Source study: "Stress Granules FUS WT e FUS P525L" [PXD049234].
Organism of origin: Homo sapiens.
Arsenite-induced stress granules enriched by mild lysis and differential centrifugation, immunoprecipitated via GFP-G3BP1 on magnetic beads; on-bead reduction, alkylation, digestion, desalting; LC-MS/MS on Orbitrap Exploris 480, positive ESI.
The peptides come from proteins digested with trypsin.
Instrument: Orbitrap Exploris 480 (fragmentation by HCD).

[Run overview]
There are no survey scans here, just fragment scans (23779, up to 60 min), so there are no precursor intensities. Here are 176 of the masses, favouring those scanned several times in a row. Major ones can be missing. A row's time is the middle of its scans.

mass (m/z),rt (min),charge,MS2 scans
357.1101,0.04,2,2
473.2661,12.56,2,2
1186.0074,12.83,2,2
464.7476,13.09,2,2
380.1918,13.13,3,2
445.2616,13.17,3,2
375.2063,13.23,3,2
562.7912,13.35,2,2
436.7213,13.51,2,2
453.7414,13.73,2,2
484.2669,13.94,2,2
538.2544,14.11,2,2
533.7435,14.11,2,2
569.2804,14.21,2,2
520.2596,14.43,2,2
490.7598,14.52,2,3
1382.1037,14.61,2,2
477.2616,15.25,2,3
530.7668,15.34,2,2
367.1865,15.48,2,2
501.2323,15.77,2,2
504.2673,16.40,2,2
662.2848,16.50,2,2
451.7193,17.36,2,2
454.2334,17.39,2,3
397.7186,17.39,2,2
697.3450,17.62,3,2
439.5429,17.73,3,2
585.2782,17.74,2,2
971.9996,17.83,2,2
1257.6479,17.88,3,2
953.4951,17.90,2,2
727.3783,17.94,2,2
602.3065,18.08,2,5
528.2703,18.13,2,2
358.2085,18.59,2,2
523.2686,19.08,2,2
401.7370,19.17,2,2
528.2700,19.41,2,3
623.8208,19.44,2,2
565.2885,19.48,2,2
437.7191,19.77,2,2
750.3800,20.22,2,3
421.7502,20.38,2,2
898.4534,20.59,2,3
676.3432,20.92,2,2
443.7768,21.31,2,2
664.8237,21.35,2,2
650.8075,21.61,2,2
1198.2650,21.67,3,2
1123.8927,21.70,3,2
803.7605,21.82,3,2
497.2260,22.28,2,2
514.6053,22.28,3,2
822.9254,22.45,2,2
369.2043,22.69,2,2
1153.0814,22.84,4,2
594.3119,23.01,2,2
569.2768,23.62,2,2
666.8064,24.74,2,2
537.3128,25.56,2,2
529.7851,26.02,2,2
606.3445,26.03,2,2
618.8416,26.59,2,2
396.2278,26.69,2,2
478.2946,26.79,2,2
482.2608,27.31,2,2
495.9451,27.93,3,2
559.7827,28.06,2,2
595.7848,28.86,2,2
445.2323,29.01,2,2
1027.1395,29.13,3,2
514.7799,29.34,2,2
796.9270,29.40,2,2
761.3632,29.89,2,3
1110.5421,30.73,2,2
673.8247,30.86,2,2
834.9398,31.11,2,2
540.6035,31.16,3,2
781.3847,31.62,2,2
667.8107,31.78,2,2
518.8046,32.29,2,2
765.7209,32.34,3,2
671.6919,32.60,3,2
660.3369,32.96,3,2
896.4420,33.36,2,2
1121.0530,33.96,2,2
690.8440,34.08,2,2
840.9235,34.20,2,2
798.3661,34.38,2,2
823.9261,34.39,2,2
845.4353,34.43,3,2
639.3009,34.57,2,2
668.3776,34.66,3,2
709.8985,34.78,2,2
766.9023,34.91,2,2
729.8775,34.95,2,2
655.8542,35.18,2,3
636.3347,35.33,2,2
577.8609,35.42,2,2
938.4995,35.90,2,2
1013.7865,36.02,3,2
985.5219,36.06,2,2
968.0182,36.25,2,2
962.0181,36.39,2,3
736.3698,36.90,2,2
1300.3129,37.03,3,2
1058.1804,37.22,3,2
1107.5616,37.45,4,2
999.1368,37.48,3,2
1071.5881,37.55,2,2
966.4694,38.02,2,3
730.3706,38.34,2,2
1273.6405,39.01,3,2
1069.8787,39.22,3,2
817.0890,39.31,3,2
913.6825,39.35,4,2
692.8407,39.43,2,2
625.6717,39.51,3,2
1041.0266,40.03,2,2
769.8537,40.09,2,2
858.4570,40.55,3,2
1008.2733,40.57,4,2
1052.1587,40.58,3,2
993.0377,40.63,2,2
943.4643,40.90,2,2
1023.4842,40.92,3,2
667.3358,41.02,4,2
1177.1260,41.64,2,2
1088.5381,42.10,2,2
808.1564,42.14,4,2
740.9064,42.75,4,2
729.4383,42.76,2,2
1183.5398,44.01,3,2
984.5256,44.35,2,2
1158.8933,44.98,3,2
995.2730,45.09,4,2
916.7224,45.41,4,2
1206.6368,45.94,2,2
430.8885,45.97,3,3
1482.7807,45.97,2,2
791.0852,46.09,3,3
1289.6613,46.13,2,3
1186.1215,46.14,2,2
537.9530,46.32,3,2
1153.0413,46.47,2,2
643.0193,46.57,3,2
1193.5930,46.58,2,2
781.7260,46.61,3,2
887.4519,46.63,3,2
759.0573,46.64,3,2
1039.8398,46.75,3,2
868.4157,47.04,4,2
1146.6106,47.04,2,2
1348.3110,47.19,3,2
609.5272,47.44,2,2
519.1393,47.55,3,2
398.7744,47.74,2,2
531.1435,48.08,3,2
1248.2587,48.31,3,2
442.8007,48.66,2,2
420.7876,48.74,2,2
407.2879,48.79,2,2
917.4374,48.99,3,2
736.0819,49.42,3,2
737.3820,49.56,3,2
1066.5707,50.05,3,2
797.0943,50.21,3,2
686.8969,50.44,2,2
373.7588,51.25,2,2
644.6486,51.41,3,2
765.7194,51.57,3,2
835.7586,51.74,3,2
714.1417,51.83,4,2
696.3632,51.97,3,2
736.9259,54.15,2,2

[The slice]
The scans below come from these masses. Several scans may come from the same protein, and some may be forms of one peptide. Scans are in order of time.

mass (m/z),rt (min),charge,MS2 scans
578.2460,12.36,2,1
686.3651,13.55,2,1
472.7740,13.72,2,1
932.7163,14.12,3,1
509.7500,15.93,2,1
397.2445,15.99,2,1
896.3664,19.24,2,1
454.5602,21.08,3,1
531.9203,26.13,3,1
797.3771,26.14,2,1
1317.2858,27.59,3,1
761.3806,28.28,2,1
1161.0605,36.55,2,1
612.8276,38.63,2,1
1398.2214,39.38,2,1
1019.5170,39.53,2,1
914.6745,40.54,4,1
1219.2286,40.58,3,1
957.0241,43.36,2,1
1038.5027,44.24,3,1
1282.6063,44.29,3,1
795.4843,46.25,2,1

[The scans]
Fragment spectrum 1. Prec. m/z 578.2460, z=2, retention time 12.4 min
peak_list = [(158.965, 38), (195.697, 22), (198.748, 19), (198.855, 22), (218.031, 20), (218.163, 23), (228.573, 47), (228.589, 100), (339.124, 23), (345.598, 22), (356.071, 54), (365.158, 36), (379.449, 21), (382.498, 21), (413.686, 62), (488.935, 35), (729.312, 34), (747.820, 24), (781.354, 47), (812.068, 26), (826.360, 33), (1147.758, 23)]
Peak annotations:
729.312	y6
365.158	y6^2+
826.360	y7
413.686	y7^2+
Sequence: EEAPHDC[Carbamidomethyl]AAR
Conf.: uncertain, 60%
Protein: m7GpppN-mRNA hydrolase (DCP2, Q8IU60), if the peptide is right

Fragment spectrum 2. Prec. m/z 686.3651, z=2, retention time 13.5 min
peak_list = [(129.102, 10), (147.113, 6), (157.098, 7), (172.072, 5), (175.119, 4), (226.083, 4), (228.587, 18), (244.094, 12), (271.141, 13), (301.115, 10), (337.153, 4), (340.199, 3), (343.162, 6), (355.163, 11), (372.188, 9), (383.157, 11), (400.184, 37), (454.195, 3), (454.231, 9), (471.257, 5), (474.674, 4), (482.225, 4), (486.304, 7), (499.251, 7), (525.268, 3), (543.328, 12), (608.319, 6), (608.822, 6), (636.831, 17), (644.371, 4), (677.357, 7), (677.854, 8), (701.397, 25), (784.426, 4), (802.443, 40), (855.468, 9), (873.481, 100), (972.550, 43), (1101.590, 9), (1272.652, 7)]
Peak annotations:
147.113	y1
486.304	y4
543.328	y5
644.371	y6
701.397	y7
802.443	y8
873.481	y9
972.550	y10
1101.590	y11
608.319	y12^2+
1272.652	y13
636.831	y13^2+
157.098	b2
271.141	b3
400.184	b4
499.251	b5
784.426	y8-18
855.468	y9-18
383.157	b4-17
482.225	b5-17
129.102	a2
372.188	a4
471.257	a5
677.357	precursor-18^2+
677.854	precursor-17^2+
172.072	int(GN)
226.083	int(NE-18)
244.094	int(NE)
301.115	int(GNE)
340.199	int(PNK)
343.162	int(NEV)
608.822	y12^2+ isotope
Sequence: VGNEVATGTGPNKK
Conf.: secure, 99%
Protein: Double-stranded RNA-binding protein Staufen homolog 2 (STAU2, Q9NUL3)

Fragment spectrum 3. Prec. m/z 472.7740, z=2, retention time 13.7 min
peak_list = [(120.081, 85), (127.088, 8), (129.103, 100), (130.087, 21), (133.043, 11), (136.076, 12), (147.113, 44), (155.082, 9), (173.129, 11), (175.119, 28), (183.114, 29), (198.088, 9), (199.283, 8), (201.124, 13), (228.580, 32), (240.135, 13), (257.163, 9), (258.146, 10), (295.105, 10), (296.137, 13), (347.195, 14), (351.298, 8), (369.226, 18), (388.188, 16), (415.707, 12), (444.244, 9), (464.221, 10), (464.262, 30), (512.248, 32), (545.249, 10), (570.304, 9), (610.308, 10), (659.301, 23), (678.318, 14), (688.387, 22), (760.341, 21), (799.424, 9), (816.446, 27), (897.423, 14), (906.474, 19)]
Peak annotations:
147.113	y1
347.195	y3
688.387	y6
816.446	y7
257.163	b2
129.103	y1-18
130.087	y1-17
258.146	y2-18
799.424	y7-17
240.135	b2-17
464.262	precursor-17^2+
Sequence: KQEIVAEK
Conf.: favoured, 80%
Protein: Coronin-1C (CORO1C, Q9ULV4), if the peptide is right

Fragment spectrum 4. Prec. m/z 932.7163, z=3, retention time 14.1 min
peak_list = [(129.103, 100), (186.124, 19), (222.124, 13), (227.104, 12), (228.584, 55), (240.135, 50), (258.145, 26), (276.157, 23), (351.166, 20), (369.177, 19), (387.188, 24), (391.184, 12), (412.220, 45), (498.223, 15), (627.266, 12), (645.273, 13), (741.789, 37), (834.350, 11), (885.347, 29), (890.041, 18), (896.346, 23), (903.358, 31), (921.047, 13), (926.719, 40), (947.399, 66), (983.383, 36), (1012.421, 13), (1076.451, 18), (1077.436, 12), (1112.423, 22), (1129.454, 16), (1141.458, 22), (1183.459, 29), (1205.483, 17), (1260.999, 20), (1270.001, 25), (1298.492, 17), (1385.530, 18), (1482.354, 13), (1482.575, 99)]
Peak annotations:
276.157	y2
391.184	y3
896.346	y8
983.383	y9
1112.423	y10
1183.459	y11
1298.492	y12
1385.530	y13
1482.575	y14
741.789	y14^2+
834.350	y16^2+
947.399	y18^2+
1076.451	y20^2+
1205.483	y22^2+
1270.001	y23^2+
258.145	b2
387.188	b3
645.273	b5
903.358	b7
1129.454	b9
1260.999	b23^2+
129.103	y1-18
240.135	b2-18
369.177	b3-18
498.223	b4-18
627.266	b5-18
885.347	b7-18
926.719	precursor-18^3+
186.124	int(GK)
227.104	int(EP)
412.220	int(PEGK)
Sequence: EKEEEEEPEGKPSDAESSESSDDEK
Conf.: secure, 99%
Protein: Nucleolar protein 10 (NOL10, Q9BSC4)

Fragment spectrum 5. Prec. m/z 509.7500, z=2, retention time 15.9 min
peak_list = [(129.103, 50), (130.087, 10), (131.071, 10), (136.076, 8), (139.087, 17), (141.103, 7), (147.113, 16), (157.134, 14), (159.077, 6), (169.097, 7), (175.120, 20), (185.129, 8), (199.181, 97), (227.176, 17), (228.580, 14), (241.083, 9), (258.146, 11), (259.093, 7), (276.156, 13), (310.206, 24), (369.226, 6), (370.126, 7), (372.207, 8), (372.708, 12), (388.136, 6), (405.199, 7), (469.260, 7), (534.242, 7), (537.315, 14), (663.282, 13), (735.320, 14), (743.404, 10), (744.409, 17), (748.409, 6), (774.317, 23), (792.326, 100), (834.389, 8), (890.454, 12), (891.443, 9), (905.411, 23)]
Peak annotations:
147.113	y1
276.156	y2
405.199	y3
534.242	y4
663.282	y5
792.326	y6
905.411	y7
227.176	b2
129.103	y1-18
130.087	y1-17
258.146	y2-18
774.317	y6-18
199.181	a2
241.083	int(EE-18)
259.093	int(EE)
370.126	int(EEE-18)
388.136	int(EEE)
Sequence: LIEEEEEK
Conf.: secure, 99%
Protein: Nucleolar protein 10 (NOL10, Q9BSC4) (or a close relative)

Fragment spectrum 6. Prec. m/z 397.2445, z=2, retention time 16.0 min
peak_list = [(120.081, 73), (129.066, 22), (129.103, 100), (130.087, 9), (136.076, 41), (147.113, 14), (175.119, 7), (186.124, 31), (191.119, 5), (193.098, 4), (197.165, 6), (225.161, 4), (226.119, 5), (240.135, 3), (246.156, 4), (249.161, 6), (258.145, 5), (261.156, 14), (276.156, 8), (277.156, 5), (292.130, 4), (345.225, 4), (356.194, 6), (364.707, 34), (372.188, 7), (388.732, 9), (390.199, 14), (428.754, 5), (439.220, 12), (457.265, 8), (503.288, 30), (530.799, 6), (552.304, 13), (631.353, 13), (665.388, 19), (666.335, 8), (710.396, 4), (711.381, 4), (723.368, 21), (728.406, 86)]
Peak annotations:
276.156	y3
439.220	y4
552.304	y5
665.388	y6
258.145	y3-18
225.161	b2-17
388.732	precursor-17^2+
136.076	Y immonium
Sequence: KLIYGTV
Conf.: probable, 85%
Protein: Ribosome biogenesis protein BMS1 homolog (BMS1, Q14692)

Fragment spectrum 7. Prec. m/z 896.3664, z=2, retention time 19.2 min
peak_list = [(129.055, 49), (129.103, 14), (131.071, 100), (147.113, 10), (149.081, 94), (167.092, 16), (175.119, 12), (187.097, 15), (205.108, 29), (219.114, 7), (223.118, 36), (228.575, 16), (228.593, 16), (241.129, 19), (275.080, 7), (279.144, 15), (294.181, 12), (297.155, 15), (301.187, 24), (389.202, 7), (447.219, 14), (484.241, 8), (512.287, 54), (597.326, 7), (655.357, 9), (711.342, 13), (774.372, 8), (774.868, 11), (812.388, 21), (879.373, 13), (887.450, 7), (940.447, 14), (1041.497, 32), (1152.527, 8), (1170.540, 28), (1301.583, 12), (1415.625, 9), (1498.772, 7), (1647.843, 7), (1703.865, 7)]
Peak annotations:
175.119	y1
711.342	y6
812.388	y7
940.447	y8
1041.497	y9
1170.540	y10
1301.583	y11
1415.625	y12
1152.527	y10-18
Sequence: ESC[Carbamidomethyl]NMETQTSSTFNR
Conf.: secure, 99%
Protein: Centriole and centriolar satellite protein OFD1 (OFD1, O75665)

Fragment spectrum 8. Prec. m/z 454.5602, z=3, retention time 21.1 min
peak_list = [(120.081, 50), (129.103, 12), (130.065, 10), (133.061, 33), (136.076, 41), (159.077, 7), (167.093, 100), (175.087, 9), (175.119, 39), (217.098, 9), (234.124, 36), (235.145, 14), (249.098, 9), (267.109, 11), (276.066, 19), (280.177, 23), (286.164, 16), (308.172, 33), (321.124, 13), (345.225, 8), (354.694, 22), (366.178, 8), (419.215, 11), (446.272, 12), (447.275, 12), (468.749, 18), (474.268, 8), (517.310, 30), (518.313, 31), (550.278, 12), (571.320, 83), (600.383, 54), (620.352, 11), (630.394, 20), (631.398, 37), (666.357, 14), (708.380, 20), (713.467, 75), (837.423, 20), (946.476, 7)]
Peak annotations:
175.119	y1
345.225	y3
474.268	y4
571.320	y5
286.164	y5^2+
708.380	y6
354.694	y6^2+
837.423	y7
419.215	y7^2+
468.749	y8^2+
550.278	y9^2+
234.124	a2
366.178	int(VEH)
120.081	F immonium
136.076	Y immonium
Sequence: NFYVEHPEVAR selected as M+1
Conf.: probable, 90%
Protein: Probable ATP-dependent RNA helicase DDX17 (DDX17, Q92841)

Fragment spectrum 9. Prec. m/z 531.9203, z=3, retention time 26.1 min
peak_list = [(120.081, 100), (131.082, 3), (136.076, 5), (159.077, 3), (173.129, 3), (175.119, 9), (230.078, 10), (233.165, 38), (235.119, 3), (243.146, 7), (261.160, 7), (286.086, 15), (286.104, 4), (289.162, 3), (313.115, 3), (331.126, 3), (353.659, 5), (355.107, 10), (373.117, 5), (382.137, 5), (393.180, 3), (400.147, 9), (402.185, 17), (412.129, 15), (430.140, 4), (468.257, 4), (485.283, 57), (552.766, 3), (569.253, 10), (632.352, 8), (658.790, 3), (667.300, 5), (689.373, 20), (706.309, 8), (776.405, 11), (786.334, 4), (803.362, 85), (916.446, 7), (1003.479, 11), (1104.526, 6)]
Peak annotations:
175.119	y1
569.253	y4
706.309	y5
353.659	y5^2+
803.362	y6
402.185	y6^2+
916.446	y7
1003.479	y8
1104.526	y9
552.766	y9^2+
667.300	y11^2+
261.160	b2
786.334	y6-17
393.180	y6-18^2+
658.790	y11-17^2+
243.146	b2-18
233.165	a2
230.078	int(ND)
235.119	int(PH)
313.115	int(NDT-18)
331.126	int(NDT)
120.081	F immonium
Sequence: FLNDTSLPHSC[Carbamidomethyl]FR
Conf.: secure, 99%
Protein: Unconventional myosin-Ib (MYO1B, O43795)

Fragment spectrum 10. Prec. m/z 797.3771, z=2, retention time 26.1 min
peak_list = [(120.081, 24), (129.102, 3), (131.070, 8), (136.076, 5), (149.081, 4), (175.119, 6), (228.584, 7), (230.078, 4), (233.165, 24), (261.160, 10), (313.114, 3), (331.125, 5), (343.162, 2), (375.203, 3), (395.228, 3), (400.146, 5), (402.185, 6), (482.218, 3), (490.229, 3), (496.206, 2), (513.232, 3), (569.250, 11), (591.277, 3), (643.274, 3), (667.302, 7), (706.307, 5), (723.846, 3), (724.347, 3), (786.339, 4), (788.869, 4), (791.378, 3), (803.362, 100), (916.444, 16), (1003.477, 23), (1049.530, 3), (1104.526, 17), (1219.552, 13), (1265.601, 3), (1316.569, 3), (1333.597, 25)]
The same neutral mass as scan 9, at another charge and at about the same time. Shared peaks include scan 9's y4, y5, y6, y6^2+, y7, y8, y9 and y11^2+.
Peak annotations:
175.119	y1
482.218	y3
569.250	y4
706.307	y5
803.362	y6
402.185	y6^2+
916.444	y7
1003.477	y8
1104.526	y9
1219.552	y10
1333.597	y11
667.302	y11^2+
723.846	y12^2+
261.160	b2
375.203	b3
490.229	b4
591.277	b5
786.339	y6-17
1316.569	y11-17
233.165	a2
788.869	precursor-17^2+
230.078	int(ND)
313.114	int(NDT-18)
331.125	int(NDT)
343.162	int(LND)
120.081	F immonium
724.347	y12^2+ isotope
Sequence: FLNDTSLPHSC[Carbamidomethyl]FR
Conf.: secure, 99%
Protein: Unconventional myosin-Ib (MYO1B, O43795)

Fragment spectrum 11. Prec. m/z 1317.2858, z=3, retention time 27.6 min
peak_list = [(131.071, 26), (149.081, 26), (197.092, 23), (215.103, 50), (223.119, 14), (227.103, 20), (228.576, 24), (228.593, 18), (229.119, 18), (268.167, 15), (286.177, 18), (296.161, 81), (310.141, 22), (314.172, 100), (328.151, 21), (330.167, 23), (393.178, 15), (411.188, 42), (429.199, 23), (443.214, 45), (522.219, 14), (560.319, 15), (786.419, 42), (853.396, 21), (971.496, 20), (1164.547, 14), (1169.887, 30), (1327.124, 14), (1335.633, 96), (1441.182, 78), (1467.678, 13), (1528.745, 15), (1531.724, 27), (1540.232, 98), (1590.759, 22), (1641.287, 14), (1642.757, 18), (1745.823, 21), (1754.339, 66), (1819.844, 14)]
Peak annotations:
560.319	y4
786.419	y6
971.496	y8
1528.745	y13
1335.633	y23^2+
1441.182	y25^2+
1540.232	y27^2+
1590.759	y28^2+
1641.287	y29^2+
1754.339	y31^2+
215.103	b2
314.172	b3
443.214	b4
1327.124	y23-17^2+
1531.724	y27-17^2+
1745.823	y31-17^2+
197.092	b2-18
296.161	b3-18
853.396	b8-18
286.177	a3
227.103	int(EP)
229.119	int(VE)
310.141	int(PET-18)
328.151	int(PET)
330.167	int(TVE)
429.199	int(PETT)
Sequence: [Acetyl]-ATVEPETTPTPNPPTTEEEKTESNQEVANPEHYIK
Conf.: probable, 90%
Protein: Eukaryotic translation initiation factor 4E (EIF4E, P06730)

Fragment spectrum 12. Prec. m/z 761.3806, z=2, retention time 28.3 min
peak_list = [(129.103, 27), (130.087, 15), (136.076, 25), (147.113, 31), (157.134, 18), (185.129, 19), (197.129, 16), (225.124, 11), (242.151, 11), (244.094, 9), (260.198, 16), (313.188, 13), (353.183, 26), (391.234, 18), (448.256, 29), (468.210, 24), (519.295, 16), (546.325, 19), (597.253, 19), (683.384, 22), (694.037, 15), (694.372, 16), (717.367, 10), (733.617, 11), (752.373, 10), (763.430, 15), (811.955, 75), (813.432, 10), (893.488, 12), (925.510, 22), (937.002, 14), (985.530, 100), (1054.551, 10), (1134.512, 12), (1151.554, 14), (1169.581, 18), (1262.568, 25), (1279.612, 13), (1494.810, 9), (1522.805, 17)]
Peak annotations:
147.113	y1
260.198	y2
546.325	y5
683.384	y6
925.510	y8
1054.551	y9
1169.581	y10
225.124	b2
353.183	b3
468.210	b4
597.253	b5
1134.512	b10
1262.568	b11
129.103	y1-18
130.087	y1-17
197.129	a2
752.373	precursor-18^2+
Sequence: [Gln->pyro-Glu]-QLQDEIEHSAQLK
Conf.: secure, 99%
Protein: Centriole and centriolar satellite protein OFD1 (OFD1, O75665)
Probably co-isolated: IAQPSYPPARPASTLNVAGPFK (3+, m/z 761.41): b2 185.129, b3 313.188, y3 391.234, y4 448.256, y5 519.295

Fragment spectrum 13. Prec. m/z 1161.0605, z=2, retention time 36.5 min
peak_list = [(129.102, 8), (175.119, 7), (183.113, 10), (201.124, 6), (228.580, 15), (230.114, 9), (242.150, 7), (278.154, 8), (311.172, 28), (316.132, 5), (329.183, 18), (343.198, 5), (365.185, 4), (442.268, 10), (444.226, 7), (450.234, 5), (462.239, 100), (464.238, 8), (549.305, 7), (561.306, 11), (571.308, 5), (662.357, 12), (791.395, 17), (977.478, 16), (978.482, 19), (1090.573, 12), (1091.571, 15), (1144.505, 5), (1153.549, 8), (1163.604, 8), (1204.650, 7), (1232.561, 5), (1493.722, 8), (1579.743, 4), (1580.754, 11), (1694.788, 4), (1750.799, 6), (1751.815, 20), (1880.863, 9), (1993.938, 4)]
Peak annotations:
278.154	y2
365.185	y3
462.239	y4
561.306	y5
662.357	y6
791.395	y7
977.478	y8
1090.573	y9
1579.743	y13
1750.799	y15
201.124	b2
329.183	b3
442.268	b4
571.308	b5
129.102	y1-18
444.226	y4-18
183.113	b2-18
311.172	b3-18
230.114	int(TQ)
242.150	int(QL)
316.132	int(WE)
343.198	int(TQL)
978.482	y8 isotope
1091.571	y9 isotope
Sequence: VTQLEGNSC[Carbamidomethyl]EILWETVPSMK
Conf.: secure, 99%
Protein: Fibronectin type III domain-containing protein 3B (FNDC3B, Q53EP0)

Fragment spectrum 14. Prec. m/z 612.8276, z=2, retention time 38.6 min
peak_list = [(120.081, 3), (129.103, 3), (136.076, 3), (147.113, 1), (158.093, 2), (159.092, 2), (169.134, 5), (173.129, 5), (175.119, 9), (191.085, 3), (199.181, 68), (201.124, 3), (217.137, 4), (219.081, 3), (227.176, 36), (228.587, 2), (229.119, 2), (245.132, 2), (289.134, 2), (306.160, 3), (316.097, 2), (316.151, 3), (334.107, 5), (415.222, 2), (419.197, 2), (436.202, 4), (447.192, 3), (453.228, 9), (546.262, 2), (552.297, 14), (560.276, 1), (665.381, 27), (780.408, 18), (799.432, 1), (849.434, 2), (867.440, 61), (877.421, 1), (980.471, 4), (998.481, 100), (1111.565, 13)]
Peak annotations:
175.119	y1
306.160	y2
453.228	y3
552.297	y4
665.381	y5
780.408	y6
867.440	y7
998.481	y8
1111.565	y9
227.176	b2
560.276	b5
158.093	y1-17
289.134	y2-17
436.202	y3-17
849.434	y7-18
980.471	y8-18
199.181	a2
191.085	int(MS-28)
201.124	int(DI-28)
217.137	int(LM-28)
219.081	int(MS)
229.119	int(DI)
245.132	int(LM)
316.097	int(MSD-18)
316.151	int(SDI)
334.107	int(MSD)
415.222	int(SDIV)
447.192	int(LMSD)
120.081	F immonium
Sequence: LLMSDIVFMR
Conf.: secure, 99%
Protein: Ribosome biogenesis protein BMS1 homolog (BMS1, Q14692)

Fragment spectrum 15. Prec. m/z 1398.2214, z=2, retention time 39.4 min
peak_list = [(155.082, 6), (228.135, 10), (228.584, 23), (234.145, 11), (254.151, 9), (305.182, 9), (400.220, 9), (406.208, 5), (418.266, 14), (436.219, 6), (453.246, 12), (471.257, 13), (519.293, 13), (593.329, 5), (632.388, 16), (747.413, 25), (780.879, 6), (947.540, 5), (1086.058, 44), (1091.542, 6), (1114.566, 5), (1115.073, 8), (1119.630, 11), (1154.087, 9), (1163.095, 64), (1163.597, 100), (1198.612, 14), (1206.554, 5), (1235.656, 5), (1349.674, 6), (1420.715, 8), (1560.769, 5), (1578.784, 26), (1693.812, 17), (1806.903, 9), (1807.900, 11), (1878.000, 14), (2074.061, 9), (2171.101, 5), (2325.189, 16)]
Peak annotations:
234.145	y2
305.182	y3
418.266	y4
947.540	y9
1119.630	y11
1349.674	y13
1420.715	y14
1578.784	y16
1693.812	y17
1806.903	y18
2074.061	y21
2171.101	y22
1086.058	y22^2+
1114.566	y23^2+
2325.189	y24
1163.095	y24^2+
1198.612	y25^2+
400.220	b4
471.257	b5
1560.769	y16-18
1154.087	y24-18^2+
155.082	b2-18
254.151	b3-18
453.246	b5-18
228.135	int(VQ)
406.208	int(PGPPG)
519.293	int(PGPPGL)
593.329	int(PPGLLD)
1115.073	y23^2+ isotope
1163.597	y24^2+ isotope
1807.900	y18 isotope
Sequence: ATVQAPGPPGLLDGTADDATTVDTLLASK
Conf.: secure, 99%
Protein: Integrator complex assembly factor BRAT1 (BRAT1, Q6PJG6)

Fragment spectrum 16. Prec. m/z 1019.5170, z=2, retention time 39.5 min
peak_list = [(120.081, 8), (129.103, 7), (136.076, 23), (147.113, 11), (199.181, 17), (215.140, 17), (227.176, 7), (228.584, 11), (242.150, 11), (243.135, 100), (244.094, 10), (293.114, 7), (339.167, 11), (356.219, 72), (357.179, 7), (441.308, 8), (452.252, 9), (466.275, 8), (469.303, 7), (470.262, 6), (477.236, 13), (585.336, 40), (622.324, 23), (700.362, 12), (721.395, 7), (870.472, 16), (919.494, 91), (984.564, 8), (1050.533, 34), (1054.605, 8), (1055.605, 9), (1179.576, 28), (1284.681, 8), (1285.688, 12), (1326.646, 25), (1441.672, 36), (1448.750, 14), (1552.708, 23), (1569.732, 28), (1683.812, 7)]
Peak annotations:
147.113	y1
622.324	y5
721.395	y6
919.494	y8
1050.533	y9
1179.576	y10
1326.646	y11
1441.672	y12
1569.732	y13
243.135	b2
356.219	b3
469.303	b4
129.103	y1-18
1552.708	y13-17
215.140	a2
441.308	a4
199.181	int(LI-28)
227.176	int(LI)
242.150	int(IQ)
244.094	int(QD)
357.179	int(IQD)
470.262	int(LIQD)
120.081	F immonium
Sequence: IELIQDFEMPTVC[Carbamidomethyl]TTIK
Conf.: secure, 99%
Protein: Nucleolar protein 10 (NOL10, Q9BSC4)

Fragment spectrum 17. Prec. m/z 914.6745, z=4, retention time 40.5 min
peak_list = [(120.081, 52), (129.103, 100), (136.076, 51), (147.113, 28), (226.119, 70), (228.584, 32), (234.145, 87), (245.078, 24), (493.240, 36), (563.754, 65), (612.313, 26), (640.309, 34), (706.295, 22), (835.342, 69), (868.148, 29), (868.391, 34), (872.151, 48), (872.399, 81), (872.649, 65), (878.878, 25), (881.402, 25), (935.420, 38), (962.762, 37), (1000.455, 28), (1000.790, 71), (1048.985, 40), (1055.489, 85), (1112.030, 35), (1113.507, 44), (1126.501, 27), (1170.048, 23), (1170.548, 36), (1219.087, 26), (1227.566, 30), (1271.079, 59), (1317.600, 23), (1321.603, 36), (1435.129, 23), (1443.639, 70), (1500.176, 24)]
Peak annotations:
147.113	y1
234.145	y2
706.295	y6
835.342	y7
1126.501	y9
563.754	y9^2+
878.878	y14^2+
935.420	y15^2+
1048.985	y17^2+
1113.507	y18^2+
1170.048	y19^2+
1227.566	y20^2+
1271.079	y21^2+
1321.603	y22^2+
881.402	y22^3+
1443.639	y24^2+
962.762	y24^3+
1500.176	y25^2+
1000.455	y25^3+
872.151	y29^4+
1317.600	b12
129.103	y1-18
1435.129	y24-17^2+
493.240	b5-17
640.309	b6-17
226.119	int(PQ)
245.078	int(DE)
120.081	F immonium
136.076	Y immonium
872.399	y29^4+ isotope
872.649	y29^4+ 2nd isotope
1000.790	y25^3+ isotope
1170.548	y19^2+ isotope
Sequence: LGPQNFIDETSDIENLLKEEEDYKEENNDSK
Conf.: secure, 99%
Protein: Ribosome biogenesis protein BMS1 homolog (BMS1, Q14692)

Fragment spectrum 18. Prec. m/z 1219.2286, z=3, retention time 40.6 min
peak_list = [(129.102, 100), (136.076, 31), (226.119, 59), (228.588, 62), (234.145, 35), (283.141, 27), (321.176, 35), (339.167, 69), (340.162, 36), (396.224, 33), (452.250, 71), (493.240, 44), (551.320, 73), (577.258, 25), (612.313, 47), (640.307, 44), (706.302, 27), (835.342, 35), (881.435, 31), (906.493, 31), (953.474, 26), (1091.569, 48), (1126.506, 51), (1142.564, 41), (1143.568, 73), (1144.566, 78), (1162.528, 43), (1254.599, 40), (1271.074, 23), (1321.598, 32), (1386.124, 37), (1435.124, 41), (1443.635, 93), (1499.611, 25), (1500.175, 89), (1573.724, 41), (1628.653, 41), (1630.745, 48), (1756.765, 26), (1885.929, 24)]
Same neutral mass as scan 17, in a different charge state and at about the same time. Shared peaks include that scan's y2, y6, y7, y9, y21^2+, y22^2+, y24^2+ and y25^2+.
Peak annotations:
234.145	y2
577.258	y5
706.302	y6
835.342	y7
1126.506	y9
1499.611	y12
1628.653	y13
1756.765	y14
1271.074	y21^2+
1321.598	y22^2+
1386.124	y23^2+
1443.635	y24^2+
1500.175	y25^2+
1573.724	y26^2+
1630.745	y27^2+
1162.528	y29^3+
396.224	b4
1143.568	b20^2+
129.102	y1-18
1435.124	y24-17^2+
493.240	b5-17
640.307	b6-17
226.119	int(PQ)
283.141	int(GPQ)
340.162	int(PQN)
136.076	Y immonium
Sequence: LGPQNFIDETSDIENLLKEEEDYKEENNDSK
Conf.: secure, 99%
Protein: Ribosome biogenesis protein BMS1 homolog (BMS1, Q14692)

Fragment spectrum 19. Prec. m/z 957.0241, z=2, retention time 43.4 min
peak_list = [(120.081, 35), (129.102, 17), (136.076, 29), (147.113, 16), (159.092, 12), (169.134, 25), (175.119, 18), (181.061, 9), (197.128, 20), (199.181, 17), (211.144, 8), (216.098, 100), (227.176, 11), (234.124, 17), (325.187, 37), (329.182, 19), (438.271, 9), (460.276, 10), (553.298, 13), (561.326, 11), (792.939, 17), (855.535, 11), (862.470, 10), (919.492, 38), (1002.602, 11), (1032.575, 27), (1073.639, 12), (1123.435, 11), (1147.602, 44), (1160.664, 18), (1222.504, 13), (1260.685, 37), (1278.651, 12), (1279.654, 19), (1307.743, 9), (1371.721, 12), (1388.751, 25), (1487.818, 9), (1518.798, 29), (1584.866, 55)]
Peak annotations:
147.113	y1
460.276	y4
561.326	y5
862.470	y8
919.492	y9
1032.575	y10
1147.602	y11
1260.685	y12
1388.751	y13
1487.818	y14
1584.866	y15
792.939	y15^2+
216.098	b2
329.182	b3
129.102	y1-18
1371.721	y13-17
169.134	int(PV-28)
197.128	int(PV)
211.144	int(LP)
325.187	int(PVQ)
438.271	int(QLPV)
553.298	int(PVQLD)
Sequence: SQLPVQLDLGGMLTALEK
Conf.: secure, 99%
Protein: Selenocysteine insertion sequence-binding protein 2 (SECISBP2, Q96T21)

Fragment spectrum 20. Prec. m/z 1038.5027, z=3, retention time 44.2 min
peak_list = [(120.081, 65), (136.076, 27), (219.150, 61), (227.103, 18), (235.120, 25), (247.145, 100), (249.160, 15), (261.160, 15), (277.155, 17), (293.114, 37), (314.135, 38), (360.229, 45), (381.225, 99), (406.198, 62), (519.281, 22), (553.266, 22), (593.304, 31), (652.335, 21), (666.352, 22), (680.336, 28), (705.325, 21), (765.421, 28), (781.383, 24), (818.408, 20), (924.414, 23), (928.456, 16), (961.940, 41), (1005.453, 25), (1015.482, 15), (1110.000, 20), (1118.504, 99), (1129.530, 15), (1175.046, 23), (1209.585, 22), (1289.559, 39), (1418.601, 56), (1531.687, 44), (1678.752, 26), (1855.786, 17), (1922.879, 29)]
Peak annotations:
381.225	y3
593.304	y5
680.336	y6
781.383	y7
928.456	y8
1015.482	y9
1129.530	y10
1289.559	y11
1418.601	y12
1531.687	y13
1678.752	y14
1922.879	y16
961.940	y16^2+
1005.453	y17^2+
1118.504	y19^2+
1175.046	y20^2+
247.145	b2
360.229	b3
652.335	b5
765.421	b6
1110.000	y19-17^2+
219.150	a2
227.103	int(PE)
235.120	int(PH)
249.160	int(LY-28)
261.160	int(FL)
277.155	int(LY)
293.114	int(YE)
314.135	int(PES)
406.198	int(LYE)
519.281	int(LYEL)
553.266	int(FLYE)
705.325	int(PESPFF)
120.081	F immonium
136.076	Y immonium
Sequence: VFLYELLPESPFFLEC[Carbamidomethyl]NSFTSPDPHK
Conf.: secure, 99%
Protein: Coronin-7 (CORO7, P57737)

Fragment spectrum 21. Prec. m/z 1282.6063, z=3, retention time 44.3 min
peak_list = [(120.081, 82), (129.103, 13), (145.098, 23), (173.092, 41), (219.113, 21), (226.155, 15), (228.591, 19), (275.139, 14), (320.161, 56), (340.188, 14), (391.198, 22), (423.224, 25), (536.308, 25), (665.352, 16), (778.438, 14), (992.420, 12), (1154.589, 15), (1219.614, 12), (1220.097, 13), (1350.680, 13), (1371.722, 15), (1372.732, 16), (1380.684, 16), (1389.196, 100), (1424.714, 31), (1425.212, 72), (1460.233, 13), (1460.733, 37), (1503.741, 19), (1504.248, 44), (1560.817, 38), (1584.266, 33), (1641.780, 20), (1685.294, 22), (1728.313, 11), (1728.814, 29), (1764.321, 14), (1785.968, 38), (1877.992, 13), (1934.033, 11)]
Peak annotations:
423.224	y3
536.308	y4
665.352	y5
778.438	y6
1350.680	y11
1560.817	y13
1785.968	y15
1219.614	y20^2+
1389.196	y23^2+
1424.714	y24^2+
1460.233	y25^2+
1503.741	y26^2+
1728.313	y30^2+
173.092	b2
320.161	b3
391.198	b4
129.103	y1-18
1380.684	y23-17^2+
145.098	a2
219.113	int(AF)
226.155	int(PK)
340.188	int(PLE)
120.081	F immonium
1425.212	y24^2+ isotope
1460.733	y25^2+ isotope
1504.248	y26^2+ isotope
1728.814	y30^2+ isotope
Sequence: TAFASSDC[Carbamidomethyl]SAAPLEMMENFPKPLSENELLELFEK
Conf.: probable, 90%
Protein: Protein diaphanous homolog 3 (DIAPH3, Q9NSV4)

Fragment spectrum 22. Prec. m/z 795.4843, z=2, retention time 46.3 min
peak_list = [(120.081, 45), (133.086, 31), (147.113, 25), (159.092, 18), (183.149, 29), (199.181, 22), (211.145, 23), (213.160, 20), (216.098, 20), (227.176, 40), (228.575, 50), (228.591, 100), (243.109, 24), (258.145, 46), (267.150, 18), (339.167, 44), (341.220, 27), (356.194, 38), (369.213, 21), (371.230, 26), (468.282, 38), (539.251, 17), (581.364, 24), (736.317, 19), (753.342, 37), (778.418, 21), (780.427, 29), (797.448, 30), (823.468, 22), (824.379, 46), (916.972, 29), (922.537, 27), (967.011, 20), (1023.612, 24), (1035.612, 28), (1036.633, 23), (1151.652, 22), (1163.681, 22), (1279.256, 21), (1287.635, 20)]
Peak annotations: no assignments
Sequence: no confident match

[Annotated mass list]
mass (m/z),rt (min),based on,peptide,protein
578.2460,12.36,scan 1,EEAPHDC[Carbamidomethyl]AAR (uncertain),"DCP2, if the peptide is right"
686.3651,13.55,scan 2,VGNEVATGTGPNKK,STAU2
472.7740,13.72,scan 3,KQEIVAEK (uncertain),"CORO1C, if the peptide is right"
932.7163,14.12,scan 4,EKEEEEEPEGKPSDAESSESSDDEK,NOL10
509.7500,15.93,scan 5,LIEEEEEK,NOL10 (or a close relative)
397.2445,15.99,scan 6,KLIYGTV,BMS1
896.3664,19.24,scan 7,ESC[Carbamidomethyl]NMETQTSSTFNR,OFD1
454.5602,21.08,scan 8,NFYVEHPEVAR selected as M+1,DDX17
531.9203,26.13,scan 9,FLNDTSLPHSC[Carbamidomethyl]FR,MYO1B
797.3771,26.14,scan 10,FLNDTSLPHSC[Carbamidomethyl]FR,MYO1B
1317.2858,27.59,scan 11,[Acetyl]-ATVEPETTPTPNPPTTEEEKTESNQEVANPEHYIK,EIF4E
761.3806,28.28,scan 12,[Gln->pyro-Glu]-QLQDEIEHSAQLK,OFD1
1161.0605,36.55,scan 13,VTQLEGNSC[Carbamidomethyl]EILWETVPSMK,FNDC3B
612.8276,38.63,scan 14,LLMSDIVFMR,BMS1
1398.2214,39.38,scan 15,ATVQAPGPPGLLDGTADDATTVDTLLASK,BRAT1
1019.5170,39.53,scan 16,IELIQDFEMPTVC[Carbamidomethyl]TTIK,NOL10
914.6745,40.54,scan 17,LGPQNFIDETSDIENLLKEEEDYKEENNDSK,BMS1
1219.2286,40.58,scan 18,LGPQNFIDETSDIENLLKEEEDYKEENNDSK,BMS1
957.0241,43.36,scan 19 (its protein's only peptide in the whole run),SQLPVQLDLGGMLTALEK,SECISBP2 (rests on one peptide)
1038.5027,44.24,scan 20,VFLYELLPESPFFLEC[Carbamidomethyl]NSFTSPDPHK,CORO7
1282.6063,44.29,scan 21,TAFASSDC[Carbamidomethyl]SAAPLEMMENFPKPLSENELLELFEK,DIAPH3
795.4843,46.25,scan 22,unknown,-

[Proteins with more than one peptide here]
- Scans 4, 5 and 16: 3 peptides of Nucleolar protein 10 (NOL10, Q9BSC4). These scans cover residues 43-59, 457-464 and 531-555 of its 688 residues. 1 of the peptides could also come from a close relative.
- Scans 6, 14, 17 and 18: 3 peptides of Ribosome biogenesis protein BMS1 homolog (BMS1, Q14692). These scans cover residues 629-659, 691-697 and 1090-1099 of its 1282 residues.
- Scans 7 and 12: 2 peptides of Centriole and centriolar satellite protein OFD1 (OFD1, O75665). These scans cover residues 155-169 and 510-522 of its 1012 residues.